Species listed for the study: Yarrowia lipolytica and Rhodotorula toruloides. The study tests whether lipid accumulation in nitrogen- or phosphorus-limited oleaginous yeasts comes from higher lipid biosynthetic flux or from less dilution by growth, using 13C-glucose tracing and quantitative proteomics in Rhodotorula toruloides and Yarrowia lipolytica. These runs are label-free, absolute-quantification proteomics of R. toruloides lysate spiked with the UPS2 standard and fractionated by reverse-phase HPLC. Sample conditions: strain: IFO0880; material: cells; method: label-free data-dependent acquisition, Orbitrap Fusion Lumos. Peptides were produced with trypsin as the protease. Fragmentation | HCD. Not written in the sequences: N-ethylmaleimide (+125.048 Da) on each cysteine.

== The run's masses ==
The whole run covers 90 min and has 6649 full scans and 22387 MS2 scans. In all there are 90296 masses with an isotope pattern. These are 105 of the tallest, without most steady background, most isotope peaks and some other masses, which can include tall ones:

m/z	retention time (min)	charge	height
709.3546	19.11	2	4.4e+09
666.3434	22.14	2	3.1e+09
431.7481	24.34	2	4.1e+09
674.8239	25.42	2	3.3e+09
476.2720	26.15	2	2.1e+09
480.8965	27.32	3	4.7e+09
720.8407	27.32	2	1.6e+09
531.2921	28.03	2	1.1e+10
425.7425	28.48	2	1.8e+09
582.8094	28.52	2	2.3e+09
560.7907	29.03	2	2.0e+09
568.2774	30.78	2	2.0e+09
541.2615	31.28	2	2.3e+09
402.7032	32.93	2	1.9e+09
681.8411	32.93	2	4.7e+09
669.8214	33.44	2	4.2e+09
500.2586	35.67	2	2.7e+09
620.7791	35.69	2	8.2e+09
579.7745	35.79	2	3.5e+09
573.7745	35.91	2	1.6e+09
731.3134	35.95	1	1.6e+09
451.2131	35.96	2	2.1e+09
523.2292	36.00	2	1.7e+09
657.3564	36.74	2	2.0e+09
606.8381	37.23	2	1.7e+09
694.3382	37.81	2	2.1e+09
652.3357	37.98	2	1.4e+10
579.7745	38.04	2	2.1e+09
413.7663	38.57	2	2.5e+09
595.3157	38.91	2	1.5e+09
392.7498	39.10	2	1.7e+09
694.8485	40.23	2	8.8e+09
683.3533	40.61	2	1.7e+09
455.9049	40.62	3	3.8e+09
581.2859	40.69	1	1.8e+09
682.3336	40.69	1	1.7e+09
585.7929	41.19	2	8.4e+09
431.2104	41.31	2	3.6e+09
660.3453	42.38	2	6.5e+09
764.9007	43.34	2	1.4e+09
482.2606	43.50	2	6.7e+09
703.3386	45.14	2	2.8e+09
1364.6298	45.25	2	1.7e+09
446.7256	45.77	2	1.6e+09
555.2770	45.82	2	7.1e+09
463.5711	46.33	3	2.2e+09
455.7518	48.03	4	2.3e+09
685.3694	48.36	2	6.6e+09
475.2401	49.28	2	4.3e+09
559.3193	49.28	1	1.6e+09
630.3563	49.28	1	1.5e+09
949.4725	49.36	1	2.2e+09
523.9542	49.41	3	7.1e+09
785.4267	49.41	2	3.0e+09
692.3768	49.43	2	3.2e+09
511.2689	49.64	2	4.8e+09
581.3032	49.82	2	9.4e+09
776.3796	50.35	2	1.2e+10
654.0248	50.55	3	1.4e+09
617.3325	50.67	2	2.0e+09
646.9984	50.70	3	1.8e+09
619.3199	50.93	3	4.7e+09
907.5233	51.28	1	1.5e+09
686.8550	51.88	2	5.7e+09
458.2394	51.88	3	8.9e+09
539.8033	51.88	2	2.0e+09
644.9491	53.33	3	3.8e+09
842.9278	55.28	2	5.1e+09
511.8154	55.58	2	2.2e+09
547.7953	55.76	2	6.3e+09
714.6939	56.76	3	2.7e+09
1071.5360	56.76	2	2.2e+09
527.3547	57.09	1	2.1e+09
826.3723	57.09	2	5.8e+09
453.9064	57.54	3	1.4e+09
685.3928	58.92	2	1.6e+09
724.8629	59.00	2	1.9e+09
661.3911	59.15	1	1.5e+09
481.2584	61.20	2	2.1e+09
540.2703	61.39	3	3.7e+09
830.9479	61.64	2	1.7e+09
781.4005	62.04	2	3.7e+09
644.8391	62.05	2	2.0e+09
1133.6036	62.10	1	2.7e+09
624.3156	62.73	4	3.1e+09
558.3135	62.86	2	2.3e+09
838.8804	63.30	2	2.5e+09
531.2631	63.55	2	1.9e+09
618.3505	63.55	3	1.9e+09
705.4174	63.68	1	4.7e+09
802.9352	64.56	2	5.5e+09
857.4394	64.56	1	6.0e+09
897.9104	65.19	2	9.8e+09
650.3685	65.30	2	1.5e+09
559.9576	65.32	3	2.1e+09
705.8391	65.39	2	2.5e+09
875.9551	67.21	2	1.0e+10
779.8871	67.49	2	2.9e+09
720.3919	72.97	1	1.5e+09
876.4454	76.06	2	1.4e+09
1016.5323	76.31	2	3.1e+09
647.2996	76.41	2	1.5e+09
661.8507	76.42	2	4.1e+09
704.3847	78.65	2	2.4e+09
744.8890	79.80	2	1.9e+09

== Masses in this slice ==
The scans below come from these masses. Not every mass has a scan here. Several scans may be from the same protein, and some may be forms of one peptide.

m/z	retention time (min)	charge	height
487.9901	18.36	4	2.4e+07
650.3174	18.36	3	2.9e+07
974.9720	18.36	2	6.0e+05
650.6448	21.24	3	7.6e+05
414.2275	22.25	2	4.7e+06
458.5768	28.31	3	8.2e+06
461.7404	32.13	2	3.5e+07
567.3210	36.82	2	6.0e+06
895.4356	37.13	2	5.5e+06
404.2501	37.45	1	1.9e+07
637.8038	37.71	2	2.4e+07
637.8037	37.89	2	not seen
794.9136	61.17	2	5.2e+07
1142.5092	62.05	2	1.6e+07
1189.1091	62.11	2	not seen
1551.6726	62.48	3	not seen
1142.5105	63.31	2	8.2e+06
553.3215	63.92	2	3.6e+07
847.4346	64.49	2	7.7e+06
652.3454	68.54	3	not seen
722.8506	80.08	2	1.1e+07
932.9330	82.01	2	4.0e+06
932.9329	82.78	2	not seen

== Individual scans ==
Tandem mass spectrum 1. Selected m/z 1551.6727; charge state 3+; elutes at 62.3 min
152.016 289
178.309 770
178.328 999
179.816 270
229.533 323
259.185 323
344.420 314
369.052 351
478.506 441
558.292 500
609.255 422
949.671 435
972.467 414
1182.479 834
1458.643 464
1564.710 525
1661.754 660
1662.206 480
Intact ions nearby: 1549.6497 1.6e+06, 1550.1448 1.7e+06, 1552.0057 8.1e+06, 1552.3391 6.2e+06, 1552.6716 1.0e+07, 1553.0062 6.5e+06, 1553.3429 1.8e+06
Peaks accounted for: -
Hits: unidentified

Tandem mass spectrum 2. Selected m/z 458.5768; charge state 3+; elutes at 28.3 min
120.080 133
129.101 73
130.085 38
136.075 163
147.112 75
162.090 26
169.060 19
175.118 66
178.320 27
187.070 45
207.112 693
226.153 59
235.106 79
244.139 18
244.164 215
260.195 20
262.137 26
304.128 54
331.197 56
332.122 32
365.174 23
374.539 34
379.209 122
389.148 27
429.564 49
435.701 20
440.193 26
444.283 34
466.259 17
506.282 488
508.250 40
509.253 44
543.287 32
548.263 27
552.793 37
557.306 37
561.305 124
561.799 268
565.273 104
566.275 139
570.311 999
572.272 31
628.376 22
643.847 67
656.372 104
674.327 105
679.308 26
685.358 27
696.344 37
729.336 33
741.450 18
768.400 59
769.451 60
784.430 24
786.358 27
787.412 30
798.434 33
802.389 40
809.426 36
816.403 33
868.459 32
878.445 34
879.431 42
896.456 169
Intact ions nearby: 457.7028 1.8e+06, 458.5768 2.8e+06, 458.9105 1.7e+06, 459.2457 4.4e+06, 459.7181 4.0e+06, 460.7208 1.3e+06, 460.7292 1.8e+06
Peaks accounted for:
120.080  immonium F
129.101  y1-H2O
130.085  y1-NH3
147.112  y1
207.112  a2
226.153  y2-H2O
235.106  b2
244.164  y2
331.197  y3
429.564  y11^3
444.283  y4
506.282  y9^2
561.305  y10-H2O^2
561.799  y10-NH3^2
570.311  y10^2
643.847  y11^2
798.434  y7
Hits:
* SFQGRPQELSPK | 99%

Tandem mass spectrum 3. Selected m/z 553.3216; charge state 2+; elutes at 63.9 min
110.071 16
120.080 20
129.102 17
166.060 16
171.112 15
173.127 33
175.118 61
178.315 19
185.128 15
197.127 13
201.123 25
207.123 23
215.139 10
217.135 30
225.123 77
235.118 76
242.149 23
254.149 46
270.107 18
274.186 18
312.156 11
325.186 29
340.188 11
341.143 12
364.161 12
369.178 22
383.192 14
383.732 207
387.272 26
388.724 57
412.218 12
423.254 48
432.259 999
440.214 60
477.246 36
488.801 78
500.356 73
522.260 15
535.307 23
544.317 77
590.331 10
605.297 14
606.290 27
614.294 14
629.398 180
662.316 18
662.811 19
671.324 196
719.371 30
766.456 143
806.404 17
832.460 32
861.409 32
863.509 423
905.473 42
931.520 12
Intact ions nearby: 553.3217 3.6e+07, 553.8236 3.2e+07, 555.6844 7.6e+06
Peaks accounted for:
110.071  immonium H
175.118  y1
207.123  int. PH-CO
215.139  a2
225.123  b2-H2O
235.118  int. PH
274.186  y2
340.188  b3
364.161  int. PHE
383.732  y6^2
387.272  y3
423.254  y7-H2O^2
432.259  y7^2
477.246  b4
488.801  y8^2
500.356  y4
544.317  p-H2O^2
590.331  int. PHELL
606.290  b5
629.398  y5
719.371  b6
766.456  y6
832.460  b7
863.509  y7
931.520  b8
Hits:
* [+42.0106]-SLPHELLVR | 99%

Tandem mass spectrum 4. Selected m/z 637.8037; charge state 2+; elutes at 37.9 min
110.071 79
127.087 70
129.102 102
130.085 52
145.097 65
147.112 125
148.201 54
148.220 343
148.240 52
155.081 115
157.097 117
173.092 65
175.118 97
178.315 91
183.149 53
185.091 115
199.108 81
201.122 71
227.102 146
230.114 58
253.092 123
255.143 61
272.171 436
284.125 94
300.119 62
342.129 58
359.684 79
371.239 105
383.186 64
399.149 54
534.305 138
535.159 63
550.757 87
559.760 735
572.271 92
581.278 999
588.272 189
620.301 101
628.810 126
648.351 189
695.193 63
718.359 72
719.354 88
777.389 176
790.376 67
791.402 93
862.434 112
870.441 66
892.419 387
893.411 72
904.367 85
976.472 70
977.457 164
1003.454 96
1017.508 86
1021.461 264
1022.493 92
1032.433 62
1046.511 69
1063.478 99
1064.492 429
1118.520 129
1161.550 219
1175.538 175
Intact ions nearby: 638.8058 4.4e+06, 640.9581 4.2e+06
Peaks accounted for:
127.087  int. GP-CO
129.102  a2
155.081  int. GP
157.097  b2
175.118  y1
199.108  int. PE-CO
227.102  int. PE
255.143  y2-NH3
272.171  y2
284.125  int. GPE
342.129  int. PED
371.239  y3
383.186  b4
399.149  int. GPED
534.305  y4
550.757  y9-H2O^2
559.760  y9^2
588.272  y10^2
628.810  p-H2O^2
648.351  y5
777.389  y6
892.419  y7
904.367  b8
1003.454  b9
1021.461  y8
1118.520  y9
1175.538  y10
Hits:
* VGPEDENYVPR | 99%

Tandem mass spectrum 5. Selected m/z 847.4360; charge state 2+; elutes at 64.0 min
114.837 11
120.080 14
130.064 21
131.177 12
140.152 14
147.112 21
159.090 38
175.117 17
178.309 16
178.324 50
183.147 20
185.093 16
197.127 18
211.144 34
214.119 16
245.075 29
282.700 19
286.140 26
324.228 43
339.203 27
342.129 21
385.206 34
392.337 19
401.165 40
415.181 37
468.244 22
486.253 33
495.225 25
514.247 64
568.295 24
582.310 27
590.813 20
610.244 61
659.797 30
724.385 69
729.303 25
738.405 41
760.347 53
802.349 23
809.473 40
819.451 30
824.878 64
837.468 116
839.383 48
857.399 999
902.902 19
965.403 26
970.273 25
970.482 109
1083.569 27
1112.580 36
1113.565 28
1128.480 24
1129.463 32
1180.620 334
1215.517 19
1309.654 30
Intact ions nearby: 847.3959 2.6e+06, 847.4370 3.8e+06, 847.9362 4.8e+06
Peaks accounted for:
147.112  y1
183.147  int. PL-CO
211.144  int. PL
245.075  int. DE
286.140  int. GLD
324.228  int. PLL
342.129  int. DEP
385.206  b4
415.181  int. GLDE
486.253  a5
514.247  b5
590.813  y11^2
610.244  int. PPNDAD
724.385  b7
760.347  y7
809.473  a8
819.451  b8-H2O
837.468  b8
839.383  y8-H2O
857.399  y8
970.482  y9
1083.569  y10
1180.620  y11
1309.654  y12
Hits:
* VGLDEPLLPPNDADTK | 90%

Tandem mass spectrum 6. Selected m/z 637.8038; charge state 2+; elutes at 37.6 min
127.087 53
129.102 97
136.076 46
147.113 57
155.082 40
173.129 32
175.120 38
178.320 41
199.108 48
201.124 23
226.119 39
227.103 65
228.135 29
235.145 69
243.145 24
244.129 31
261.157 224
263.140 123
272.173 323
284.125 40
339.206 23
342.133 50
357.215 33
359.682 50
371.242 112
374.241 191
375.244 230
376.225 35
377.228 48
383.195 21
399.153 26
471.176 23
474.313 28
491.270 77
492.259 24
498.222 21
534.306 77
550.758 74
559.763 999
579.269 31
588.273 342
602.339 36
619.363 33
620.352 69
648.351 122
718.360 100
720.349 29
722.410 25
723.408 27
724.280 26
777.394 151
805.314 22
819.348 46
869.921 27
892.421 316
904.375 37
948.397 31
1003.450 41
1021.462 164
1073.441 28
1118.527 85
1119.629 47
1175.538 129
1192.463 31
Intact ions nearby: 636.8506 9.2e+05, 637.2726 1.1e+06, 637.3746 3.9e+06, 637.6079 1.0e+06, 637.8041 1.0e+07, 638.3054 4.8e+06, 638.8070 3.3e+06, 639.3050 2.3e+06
Same precursor as scan 4 and at about the same time. Shared peaks include that scan's y5, y6, y7, y8, y9, y9^2, y10 and y10^2.
Peaks accounted for:
127.087  int. GP-CO
129.102  a2
136.076  immonium Y
155.082  int. GP
175.120  y1
199.108  int. PE-CO
227.103  int. PE
235.145  int. YV-CO
263.140  int. YV
272.173  y2
284.125  int. GPE
342.133  int. PED
371.242  y3
383.195  b4
399.153  int. GPED
471.176  int. PEDE
498.222  b5
534.306  y4
550.758  y9-H2O^2
559.763  y9^2
579.269  y10-H2O^2
588.273  y10^2
648.351  y5
724.280  b7-NH3
777.394  y6
892.421  y7
904.375  b8
1003.450  b9
1021.462  y8
1118.527  y9
1175.538  y10
Hits:
* VGPEDENYVPR | 99%

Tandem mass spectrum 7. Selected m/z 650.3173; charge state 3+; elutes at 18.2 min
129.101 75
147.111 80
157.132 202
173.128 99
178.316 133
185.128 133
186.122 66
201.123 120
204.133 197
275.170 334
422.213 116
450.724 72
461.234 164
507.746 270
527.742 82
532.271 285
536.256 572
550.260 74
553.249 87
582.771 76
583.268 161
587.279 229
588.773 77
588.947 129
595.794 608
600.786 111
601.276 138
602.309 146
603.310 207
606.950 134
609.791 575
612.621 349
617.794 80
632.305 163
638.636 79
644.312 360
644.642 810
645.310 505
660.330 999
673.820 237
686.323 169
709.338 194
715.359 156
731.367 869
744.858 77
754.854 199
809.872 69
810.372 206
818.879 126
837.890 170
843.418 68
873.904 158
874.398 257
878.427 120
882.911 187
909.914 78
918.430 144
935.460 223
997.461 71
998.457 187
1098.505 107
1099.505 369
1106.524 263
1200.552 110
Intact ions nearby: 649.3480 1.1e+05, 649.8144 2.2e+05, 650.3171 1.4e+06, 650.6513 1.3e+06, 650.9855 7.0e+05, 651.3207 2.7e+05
Peaks accounted for:
129.101  y1-H2O
147.111  y1
157.132  a2
185.128  b2
186.122  y2-H2O
204.133  y2
275.170  y3
422.213  b7^2
450.724  b8^2
461.234  y5
507.746  b9^2
527.742  b10-NH3^2
532.271  y6
536.256  b10^2
600.786  b11-H2O^2
601.276  b11-NH3^2
603.310  y7
609.791  b11^2
612.621  y19^3
617.794  y14^2
644.312  p-H2O^3
644.642  p-NH3^3
645.310  b12^2
660.330  y8
673.820  b13^2
686.323  y15^2
709.338  b14^2
715.359  b6
731.367  y9
744.858  b15^2
754.854  y16^2
809.872  y17-H2O^2
810.372  y17-NH3^2
818.879  y17^2
837.890  b17^2
843.418  b7
873.904  y18-H2O^2
874.398  y18-NH3^2
878.427  y10
882.911  y18^2
909.914  y19-NH3^2
918.430  y19^2
935.460  y11
997.461  b9-NH3
1106.524  y13
1200.552  b11-H2O
Hits:
* LAQQHHQGNGFAGAAGEAGK | 99%

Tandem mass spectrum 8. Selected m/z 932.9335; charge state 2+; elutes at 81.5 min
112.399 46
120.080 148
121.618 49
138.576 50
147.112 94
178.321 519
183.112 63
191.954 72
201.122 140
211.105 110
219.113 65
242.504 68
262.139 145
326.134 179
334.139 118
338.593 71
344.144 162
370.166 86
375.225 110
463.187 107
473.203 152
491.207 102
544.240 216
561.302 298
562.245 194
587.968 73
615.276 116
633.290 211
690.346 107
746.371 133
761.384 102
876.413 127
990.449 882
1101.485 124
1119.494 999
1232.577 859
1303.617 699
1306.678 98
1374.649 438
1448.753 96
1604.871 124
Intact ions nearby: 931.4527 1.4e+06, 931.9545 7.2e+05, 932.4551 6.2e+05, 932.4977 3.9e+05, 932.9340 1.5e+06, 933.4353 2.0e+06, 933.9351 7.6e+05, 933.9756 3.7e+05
Peaks accounted for:
120.080  immonium F
147.112  y1
201.122  a2
211.105  b2-H2O
219.113  int. FA
262.139  y2
326.134  b3-H2O
334.139  int. DFA
344.144  b3
375.225  y3
473.203  b4-H2O
491.207  b4
544.240  b5-H2O
561.302  y4
562.245  b5
615.276  b6-H2O
633.290  b6
690.346  y5
746.371  b7
761.384  y6
876.413  y7
990.449  y9
1101.485  y10-H2O
1119.494  y10
1232.577  y11
1303.617  y12
1374.649  y13
Hits:
* EVDFAALEGGDAEWLDK | 99%

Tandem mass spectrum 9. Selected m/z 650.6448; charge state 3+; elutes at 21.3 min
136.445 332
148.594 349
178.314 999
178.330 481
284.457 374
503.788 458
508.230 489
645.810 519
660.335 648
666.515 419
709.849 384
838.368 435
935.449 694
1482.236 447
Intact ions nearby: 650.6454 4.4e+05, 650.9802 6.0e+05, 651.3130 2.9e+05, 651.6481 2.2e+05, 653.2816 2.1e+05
Peaks accounted for: -
Hits: unknown

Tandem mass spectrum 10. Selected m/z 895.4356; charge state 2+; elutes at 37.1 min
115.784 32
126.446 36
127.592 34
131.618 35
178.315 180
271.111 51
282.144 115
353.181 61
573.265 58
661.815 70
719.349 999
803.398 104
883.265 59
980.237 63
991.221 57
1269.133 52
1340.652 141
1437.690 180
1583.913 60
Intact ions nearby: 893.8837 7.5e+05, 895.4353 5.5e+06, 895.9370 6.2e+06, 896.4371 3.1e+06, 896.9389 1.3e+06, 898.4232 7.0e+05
Peaks accounted for:
282.144  b3
353.181  b4
661.815  y13-H2O^2
719.349  y14^2
803.398  y16^2
1340.652  y13
1437.690  y14
Hits:
* [+42.0106]-AAPAPPMTSGTHGATQPR | 60%
* another sequence or form | 40%

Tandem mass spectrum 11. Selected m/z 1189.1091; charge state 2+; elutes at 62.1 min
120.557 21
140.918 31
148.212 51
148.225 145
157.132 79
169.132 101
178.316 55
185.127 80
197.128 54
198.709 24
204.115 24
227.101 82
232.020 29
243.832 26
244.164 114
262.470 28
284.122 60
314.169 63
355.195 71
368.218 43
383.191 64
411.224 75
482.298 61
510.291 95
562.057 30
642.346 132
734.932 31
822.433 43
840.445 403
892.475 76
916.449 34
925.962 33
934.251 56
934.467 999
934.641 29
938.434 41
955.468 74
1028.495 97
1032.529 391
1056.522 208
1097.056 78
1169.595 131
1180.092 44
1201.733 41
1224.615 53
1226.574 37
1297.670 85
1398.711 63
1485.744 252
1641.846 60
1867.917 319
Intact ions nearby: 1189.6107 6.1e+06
Peaks accounted for:
157.132  a2
169.132  int. PV-CO
185.127  b2
197.128  int. PV
227.101  int. EP
244.164  y2
284.122  int. PEG
314.169  b3
355.195  y3-H2O
383.191  int. VPEG
411.224  b4
482.298  a5
510.291  b5
642.346  y6
822.433  y8-H2O
840.445  y8
892.475  b9
925.962  y18-NH3^2
934.467  y18^2
938.434  y9-NH3
955.468  y9
1032.529  y20^2
1056.522  y10
1097.056  y21^2
1169.595  y11
1180.092  p-H2O^2
1297.670  y12
1398.711  y13
1485.744  y14
1641.846  y16
1867.917  y18
Hits:
* ALEPVPEGVSTQITDPTPATEPK | 99%

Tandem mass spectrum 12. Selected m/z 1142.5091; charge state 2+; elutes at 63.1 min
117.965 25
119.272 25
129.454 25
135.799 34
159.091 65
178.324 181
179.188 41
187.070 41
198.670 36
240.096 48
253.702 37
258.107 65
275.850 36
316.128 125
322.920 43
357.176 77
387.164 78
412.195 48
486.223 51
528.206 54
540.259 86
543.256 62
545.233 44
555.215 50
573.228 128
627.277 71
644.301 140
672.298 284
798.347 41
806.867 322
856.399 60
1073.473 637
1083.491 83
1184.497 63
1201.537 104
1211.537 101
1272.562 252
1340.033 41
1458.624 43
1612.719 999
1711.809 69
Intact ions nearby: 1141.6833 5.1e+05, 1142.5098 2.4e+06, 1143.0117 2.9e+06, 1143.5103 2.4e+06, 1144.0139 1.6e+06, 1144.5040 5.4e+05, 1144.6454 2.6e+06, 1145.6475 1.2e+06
Peaks accounted for:
159.091  immonium W
187.070  int. GE
240.096  int. EQ-H2O
258.107  int. EQ
316.128  b2
357.176  int. AGEV
387.164  b3
412.195  int. PGWA
540.259  int. PGWAQ
545.233  a5
555.215  b5-H2O
573.228  b5
644.301  a6
672.298  b6
798.347  y14-NH3^2
806.867  y14^2
856.399  y15^2
1073.473  y9
1083.491  b10
1184.497  y10-NH3
1201.537  y10
1211.537  b11
1272.562  y11
1458.624  y12
1612.719  y14
1711.809  y15
Hits:
* WEAGEVPGWAQPAEEDEQQK | 90%

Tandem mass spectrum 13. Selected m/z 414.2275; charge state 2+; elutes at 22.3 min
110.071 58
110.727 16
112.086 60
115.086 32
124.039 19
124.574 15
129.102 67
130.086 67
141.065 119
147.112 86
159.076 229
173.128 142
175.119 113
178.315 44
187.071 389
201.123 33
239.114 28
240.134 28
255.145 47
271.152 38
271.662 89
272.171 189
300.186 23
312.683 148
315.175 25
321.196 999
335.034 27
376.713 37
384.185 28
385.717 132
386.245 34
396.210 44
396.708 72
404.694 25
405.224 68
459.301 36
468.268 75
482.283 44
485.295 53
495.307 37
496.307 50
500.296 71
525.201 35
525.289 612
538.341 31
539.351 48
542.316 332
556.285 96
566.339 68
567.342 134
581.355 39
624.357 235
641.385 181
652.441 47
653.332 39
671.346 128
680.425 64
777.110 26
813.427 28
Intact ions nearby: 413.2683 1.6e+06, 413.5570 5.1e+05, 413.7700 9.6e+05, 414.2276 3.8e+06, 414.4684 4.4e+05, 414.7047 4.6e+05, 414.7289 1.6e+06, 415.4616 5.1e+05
Peaks accounted for:
112.086  immonium R-NH3
159.076  a2
175.119  y1
187.071  b2
255.145  y2-NH3
271.152  int. GGR
271.662  y5^2
272.171  y2
312.683  y6-NH3^2
321.196  y6^2
376.713  y7-H2O^2
385.717  y7^2
405.224  p-H2O^2
468.268  y4-NH3
485.295  y4
525.289  y5-NH3
542.316  y5
556.285  b6
624.357  y6-NH3
641.385  y6
653.332  b7
Hits:
* GEVGGRPR | 99%

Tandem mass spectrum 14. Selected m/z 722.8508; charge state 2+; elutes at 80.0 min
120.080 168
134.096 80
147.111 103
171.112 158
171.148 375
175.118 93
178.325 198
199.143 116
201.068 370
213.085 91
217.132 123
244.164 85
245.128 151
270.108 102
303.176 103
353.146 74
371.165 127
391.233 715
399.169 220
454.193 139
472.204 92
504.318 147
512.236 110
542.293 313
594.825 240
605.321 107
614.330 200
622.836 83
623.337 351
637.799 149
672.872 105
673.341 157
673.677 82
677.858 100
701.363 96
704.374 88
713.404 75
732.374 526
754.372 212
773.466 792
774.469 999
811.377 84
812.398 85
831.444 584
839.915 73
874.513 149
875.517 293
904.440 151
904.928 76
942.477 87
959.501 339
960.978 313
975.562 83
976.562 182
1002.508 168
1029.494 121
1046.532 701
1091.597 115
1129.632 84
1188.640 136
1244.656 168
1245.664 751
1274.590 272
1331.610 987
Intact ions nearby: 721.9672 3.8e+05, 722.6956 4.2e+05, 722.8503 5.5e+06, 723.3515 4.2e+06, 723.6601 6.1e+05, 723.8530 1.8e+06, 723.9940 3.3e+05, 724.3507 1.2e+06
Peaks accounted for:
120.080  immonium F
147.111  y1
171.112  b2
391.233  y3
399.169  b3
504.318  y4
637.799  y9^2
732.374  y5
831.444  y6
942.477  y7-NH3
959.501  y7
1046.532  y8
1274.590  y9
1331.610  y10
Hits:
* IGCSQVCLPFK | 99%

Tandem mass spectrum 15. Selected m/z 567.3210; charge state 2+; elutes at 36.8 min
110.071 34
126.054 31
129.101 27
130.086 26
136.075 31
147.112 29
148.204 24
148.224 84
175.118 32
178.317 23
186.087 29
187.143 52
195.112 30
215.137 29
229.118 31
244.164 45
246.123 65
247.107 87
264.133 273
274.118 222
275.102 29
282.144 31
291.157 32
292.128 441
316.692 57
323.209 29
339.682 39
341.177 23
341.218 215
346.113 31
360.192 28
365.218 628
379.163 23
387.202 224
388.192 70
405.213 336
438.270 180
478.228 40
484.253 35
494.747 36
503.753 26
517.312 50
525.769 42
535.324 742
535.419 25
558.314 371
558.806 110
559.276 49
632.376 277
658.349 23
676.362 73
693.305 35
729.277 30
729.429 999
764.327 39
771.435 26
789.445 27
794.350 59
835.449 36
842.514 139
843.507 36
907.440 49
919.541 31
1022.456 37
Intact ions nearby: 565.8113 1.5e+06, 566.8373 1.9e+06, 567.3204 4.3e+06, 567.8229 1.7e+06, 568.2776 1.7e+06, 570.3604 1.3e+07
Peaks accounted for:
129.101  y1-H2O
130.086  y1-NH3
136.075  immonium Y
147.112  y1
195.112  int. PP
244.164  y2
264.133  a2
274.118  b2-H2O
275.102  b2-NH3
292.128  b2
316.692  y6^2
323.209  y3-H2O
341.218  y3
365.218  y7^2
387.202  b3-H2O
405.213  b3
438.270  y4
484.253  b4-H2O
535.324  y5
558.314  p-H2O^2
558.806  p-NH3^2
632.376  y6
729.429  y7
842.514  y8
Hits:
* QYIPPPPPPK | 99%

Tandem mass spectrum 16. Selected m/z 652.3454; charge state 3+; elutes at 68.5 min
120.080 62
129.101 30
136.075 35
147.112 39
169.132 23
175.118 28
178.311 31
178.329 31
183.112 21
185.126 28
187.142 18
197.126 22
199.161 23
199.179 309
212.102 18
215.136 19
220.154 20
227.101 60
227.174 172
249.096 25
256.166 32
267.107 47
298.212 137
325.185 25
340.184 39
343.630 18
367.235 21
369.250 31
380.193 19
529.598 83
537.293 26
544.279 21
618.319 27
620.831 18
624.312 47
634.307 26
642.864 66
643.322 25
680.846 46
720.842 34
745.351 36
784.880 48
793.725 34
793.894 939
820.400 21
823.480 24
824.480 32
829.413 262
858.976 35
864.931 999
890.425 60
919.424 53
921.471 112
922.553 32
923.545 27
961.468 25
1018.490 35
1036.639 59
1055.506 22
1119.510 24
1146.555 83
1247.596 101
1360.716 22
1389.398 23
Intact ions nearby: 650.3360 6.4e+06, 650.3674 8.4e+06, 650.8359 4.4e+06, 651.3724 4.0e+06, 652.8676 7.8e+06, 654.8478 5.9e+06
Peaks accounted for:
129.101  y1-H2O
147.112  y1
185.126  int. LA
199.179  a2
227.101  int. PE
227.174  b2
256.166  int. LAA
298.212  b3
340.184  int. PEI
369.250  b4
618.319  y5
624.312  y11^2
680.846  y12^2
784.880  y14-H2O^2
793.894  y14^2
820.400  y15-H2O^2
829.413  y15^2
864.931  y16^2
919.424  y7
921.471  y17^2
1018.490  y8
1146.555  y10
1247.596  y11
Hits:
* LLAAPEITGAVWDRDAEK | 99%

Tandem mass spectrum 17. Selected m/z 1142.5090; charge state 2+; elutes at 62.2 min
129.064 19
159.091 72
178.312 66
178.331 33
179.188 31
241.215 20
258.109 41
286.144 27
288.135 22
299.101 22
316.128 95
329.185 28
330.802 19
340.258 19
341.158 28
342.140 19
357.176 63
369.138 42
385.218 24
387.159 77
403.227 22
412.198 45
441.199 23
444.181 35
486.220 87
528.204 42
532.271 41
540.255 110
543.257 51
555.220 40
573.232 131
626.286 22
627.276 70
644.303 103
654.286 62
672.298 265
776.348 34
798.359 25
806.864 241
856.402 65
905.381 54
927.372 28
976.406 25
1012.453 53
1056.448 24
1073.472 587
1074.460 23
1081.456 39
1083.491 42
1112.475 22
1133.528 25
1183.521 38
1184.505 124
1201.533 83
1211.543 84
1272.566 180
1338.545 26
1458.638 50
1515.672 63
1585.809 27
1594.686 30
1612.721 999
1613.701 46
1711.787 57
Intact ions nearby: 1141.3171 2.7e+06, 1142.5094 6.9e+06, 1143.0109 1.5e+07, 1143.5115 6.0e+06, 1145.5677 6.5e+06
The same precursor as scan 12. The peaks in common include that scan's y9, y10, y11, y12, y14, y14^2, y15 and y15^2.
Peaks accounted for:
129.064  int. AG
159.091  immonium W
258.109  int. EQ
288.135  a2
316.128  b2
341.158  int. PGW
357.176  int. AGEV
385.218  y3-H2O
387.159  b3
403.227  y3
412.198  int. PGWA
444.181  b4
532.271  y4
540.255  int. PGWAQ
555.220  b5-H2O
573.232  b5
644.303  a6
654.286  b6-H2O
672.298  b6
776.348  y6
798.359  y14-NH3^2
806.864  y14^2
856.402  y15^2
905.381  y7
976.406  y8
1012.453  b9
1056.448  y9-NH3
1073.472  y9
1083.491  b10
1183.521  y10-H2O
1184.505  y10-NH3
1201.533  y10
1211.543  b11
1272.566  y11
1458.638  y12
1515.672  y13
1594.686  y14-H2O
1612.721  y14
1711.787  y15
Hits:
* WEAGEVPGWAQPAEEDEQQK | 99%

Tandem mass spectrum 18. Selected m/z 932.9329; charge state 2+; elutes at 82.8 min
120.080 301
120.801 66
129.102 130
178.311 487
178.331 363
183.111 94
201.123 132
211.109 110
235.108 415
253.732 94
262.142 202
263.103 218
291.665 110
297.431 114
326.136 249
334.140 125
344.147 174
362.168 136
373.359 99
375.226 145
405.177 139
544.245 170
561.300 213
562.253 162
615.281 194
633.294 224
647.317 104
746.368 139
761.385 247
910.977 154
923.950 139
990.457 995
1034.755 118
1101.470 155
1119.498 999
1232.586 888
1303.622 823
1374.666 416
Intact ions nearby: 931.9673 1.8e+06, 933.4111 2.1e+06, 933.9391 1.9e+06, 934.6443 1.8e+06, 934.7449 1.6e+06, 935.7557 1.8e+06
Same precursor as scan 8. Shared peaks include scan 8's y3, y4, y6, y9, y10, y11, y12 and y13.
Peaks accounted for:
120.080  immonium F
129.102  y1-H2O
201.123  a2
211.109  b2-H2O
235.108  int. DF-CO
262.142  y2
263.103  int. DF
326.136  b3-H2O
334.140  int. DFA
344.147  b3
375.226  y3
405.177  int. DFAA
544.245  b5-H2O
561.300  y4
562.253  b5
615.281  b6-H2O
633.294  b6
746.368  b7
761.385  y6
990.457  y9
1119.498  y10
1232.586  y11
1303.622  y12
1374.666  y13
Hits:
* EVDFAALEGGDAEWLDK | 99%

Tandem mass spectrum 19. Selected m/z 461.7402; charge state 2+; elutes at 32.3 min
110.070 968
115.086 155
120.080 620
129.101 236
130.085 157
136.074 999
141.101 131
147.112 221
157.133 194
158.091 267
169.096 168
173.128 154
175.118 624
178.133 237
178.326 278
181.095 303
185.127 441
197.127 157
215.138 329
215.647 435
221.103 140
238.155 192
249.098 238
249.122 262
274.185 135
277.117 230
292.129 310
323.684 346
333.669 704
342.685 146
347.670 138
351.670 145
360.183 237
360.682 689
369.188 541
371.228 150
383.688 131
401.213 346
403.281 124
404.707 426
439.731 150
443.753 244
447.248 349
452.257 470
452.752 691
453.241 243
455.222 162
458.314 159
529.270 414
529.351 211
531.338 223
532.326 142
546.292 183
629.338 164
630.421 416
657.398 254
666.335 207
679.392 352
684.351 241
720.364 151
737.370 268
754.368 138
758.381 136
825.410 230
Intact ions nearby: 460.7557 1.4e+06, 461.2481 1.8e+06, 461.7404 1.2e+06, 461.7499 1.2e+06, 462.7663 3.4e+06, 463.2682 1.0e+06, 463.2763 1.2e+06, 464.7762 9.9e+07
Peaks accounted for: -
Hits: not identified

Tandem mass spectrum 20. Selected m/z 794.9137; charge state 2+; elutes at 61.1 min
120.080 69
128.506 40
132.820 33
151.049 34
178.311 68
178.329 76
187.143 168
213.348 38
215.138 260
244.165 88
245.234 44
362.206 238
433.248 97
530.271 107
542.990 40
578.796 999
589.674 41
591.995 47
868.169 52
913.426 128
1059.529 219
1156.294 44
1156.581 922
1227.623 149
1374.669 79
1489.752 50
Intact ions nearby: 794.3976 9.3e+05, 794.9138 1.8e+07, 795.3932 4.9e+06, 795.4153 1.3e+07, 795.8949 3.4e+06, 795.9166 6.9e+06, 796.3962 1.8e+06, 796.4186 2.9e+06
Peaks accounted for:
120.080  immonium F
187.143  a2
215.138  b2
244.165  y2
362.206  b3
433.248  b4
530.271  y11^2
578.796  y12^2
1059.529  y11
1156.581  y12
1227.623  y13
1374.669  y14
Hits:
* TLFAPPLSSSASGEPK | 90%

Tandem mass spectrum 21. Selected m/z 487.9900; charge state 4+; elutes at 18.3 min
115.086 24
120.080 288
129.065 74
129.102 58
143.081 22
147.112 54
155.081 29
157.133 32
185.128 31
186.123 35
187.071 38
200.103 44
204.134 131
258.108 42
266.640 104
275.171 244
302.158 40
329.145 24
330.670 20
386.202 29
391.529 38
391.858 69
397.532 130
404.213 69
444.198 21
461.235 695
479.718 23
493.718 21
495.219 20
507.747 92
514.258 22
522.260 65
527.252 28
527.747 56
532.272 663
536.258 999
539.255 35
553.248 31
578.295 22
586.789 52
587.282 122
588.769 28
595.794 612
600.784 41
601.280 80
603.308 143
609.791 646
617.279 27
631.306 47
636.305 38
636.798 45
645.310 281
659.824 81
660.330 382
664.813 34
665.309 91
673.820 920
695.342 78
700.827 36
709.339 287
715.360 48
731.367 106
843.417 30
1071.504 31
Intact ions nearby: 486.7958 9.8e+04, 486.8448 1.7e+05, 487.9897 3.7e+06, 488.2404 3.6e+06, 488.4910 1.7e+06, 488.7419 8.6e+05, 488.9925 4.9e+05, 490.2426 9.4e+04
Same neutral mass as scan 7, at another charge and at about the same time. Shared peaks include that scan's y1, y2, y3, y5, y6, y7, y8 and y9.
Peaks accounted for:
115.086  int. AA-CO
120.080  immonium F
129.065  int. AG
129.102  y1-H2O
143.081  int. AA
147.112  y1
157.133  a2
185.128  b2
186.123  y2-H2O
187.071  int. GE
200.103  int. AQ
204.134  y2
258.108  int. AGE
266.640  y6^2
275.171  y3
302.158  y7^2
329.145  int. AAGE
330.670  y8^2
386.202  y4-H2O
404.213  y4
461.235  y5
507.747  b9^2
514.258  y6-H2O
527.252  b10-H2O^2
527.747  b10-NH3^2
532.272  y6
536.258  b10^2
600.784  b11-H2O^2
601.280  b11-NH3^2
603.308  y7
609.791  b11^2
636.305  b12-H2O^2
636.798  b12-NH3^2
645.310  b12^2
660.330  y8
664.813  b13-H2O^2
665.309  b13-NH3^2
673.820  b13^2
700.827  b14-NH3^2
709.339  b14^2
715.360  b6
731.367  y9
843.417  b7
1071.504  b10
Hits:
* LAQQHHQGNGFAGAAGEAGK | 99%

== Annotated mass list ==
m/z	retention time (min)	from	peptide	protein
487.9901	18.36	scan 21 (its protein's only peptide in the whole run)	LAQQHHQGNGFAGAAGEAGK	Uncharacterized protein (A0A0K3C7S4) (rests on one peptide)
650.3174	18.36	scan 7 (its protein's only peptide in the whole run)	LAQQHHQGNGFAGAAGEAGK	Uncharacterized protein (A0A0K3C7S4) (rests on one peptide)
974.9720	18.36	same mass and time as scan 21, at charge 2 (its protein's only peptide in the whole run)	LAQQHHQGNGFAGAAGEAGK	Uncharacterized protein (A0A0K3C7S4) (rests on one peptide)
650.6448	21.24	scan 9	unassigned	-
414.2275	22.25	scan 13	GEVGGRPR	BY PROTMAP: gi|472581993|gb|EMS19701.1| putative regulator of cell polarity [Rhodosporidium toruloides NP11] gi|647395042|emb|CDR36278.1| RHTO0S01e18140g1_1 [Rhodosporidium toruloides] (A0A0K3C7X9)
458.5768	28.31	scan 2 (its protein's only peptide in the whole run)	SFQGRPQELSPK	Holocytochrome c-type synthase (A0A0K3C671) (rests on one peptide)
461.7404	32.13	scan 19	unassigned	-
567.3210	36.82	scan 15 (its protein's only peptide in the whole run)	QYIPPPPPPK	E3 ubiquitin-protein ligase listerin (A0A0K3CF04) (rests on one peptide)
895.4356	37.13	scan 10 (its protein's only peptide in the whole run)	[+42.0106]-AAPAPPMTSGTHGATQPR (uncertain)	Uncharacterized protein (A0A0K3CP33), if the peptide is right (rests on one peptide)
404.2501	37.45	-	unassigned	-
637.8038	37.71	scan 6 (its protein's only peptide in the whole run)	VGPEDENYVPR	Uncharacterized protein (A0A0K3CTZ1) (rests on one peptide)
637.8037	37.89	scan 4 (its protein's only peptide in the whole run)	VGPEDENYVPR	Uncharacterized protein (A0A0K3CTZ1) (rests on one peptide)
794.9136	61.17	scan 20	TLFAPPLSSSASGEPK	BY PROTMAP: gi|472581993|gb|EMS19701.1| putative regulator of cell polarity [Rhodosporidium toruloides NP11] gi|647395042|emb|CDR36278.1| RHTO0S01e18140g1_1 [Rhodosporidium toruloides] (A0A0K3C7X9)
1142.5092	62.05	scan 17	WEAGEVPGWAQPAEEDEQQK	BY PROTMAP: gi|647398855|emb|CDR43090.1| RHTO0S07e08196g1_1 [Rhodosporidium toruloides] (A0A0K3CHQ9)
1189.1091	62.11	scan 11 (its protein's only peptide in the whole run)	ALEPVPEGVSTQITDPTPATEPK	VWFA domain-containing protein (A0A0K3C6D2) (rests on one peptide)
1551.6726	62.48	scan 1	unassigned	-
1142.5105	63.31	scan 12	WEAGEVPGWAQPAEEDEQQK	BY PROTMAP: gi|647398855|emb|CDR43090.1| RHTO0S07e08196g1_1 [Rhodosporidium toruloides] (A0A0K3CHQ9)
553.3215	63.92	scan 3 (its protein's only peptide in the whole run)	[+42.0106]-SLPHELLVR	Proteophosphoglycan ppg4 (A0A0K3CGD2) (rests on one peptide)
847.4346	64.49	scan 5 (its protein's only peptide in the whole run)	VGLDEPLLPPNDADTK	RHTO0S13e03972g1_1 (A0A061BGC5) (rests on one peptide)
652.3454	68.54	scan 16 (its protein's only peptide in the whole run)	LLAAPEITGAVWDRDAEK	Uncharacterized protein (A0A2S9ZZW5) (rests on one peptide)
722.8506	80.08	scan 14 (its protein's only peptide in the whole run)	IGCSQVCLPFK	CN hydrolase domain-containing protein (A0A0K3CG80) (rests on one peptide)
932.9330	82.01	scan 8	EVDFAALEGGDAEWLDK	BY PROTMAP: gi|647398855|emb|CDR43090.1| RHTO0S07e08196g1_1 [Rhodosporidium toruloides] (A0A0K3CHQ9)
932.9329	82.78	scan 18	EVDFAALEGGDAEWLDK	BY PROTMAP: gi|647398855|emb|CDR43090.1| RHTO0S07e08196g1_1 [Rhodosporidium toruloides] (A0A0K3CHQ9)

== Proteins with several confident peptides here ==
- Scans 8, 12, 17 and 18: 2 peptides of BY PROTMAP: gi|647398855|emb|CDR43090.1| RHTO0S07e08196g1_1 [Rhodosporidium toruloides] (FGENESH: predicted gene_7.271, A0A0K3CHQ9). These scans cover residues 119-135 and 239-258 of its 533 residues.
- Scans 13 and 20: 2 peptides of BY PROTMAP: gi|472581993|gb|EMS19701.1| putative regulator of cell polarity [Rhodosporidium toruloides NP11] gi|647395042|emb|CDR36278.1| RHTO0S01e18140g1_1 [Rhodosporidium toruloides] (FGENESH: predicted gene_1.819, A0A0K3C7X9). These scans cover residues 893-908 and 1081-1088 of its 1088 residues.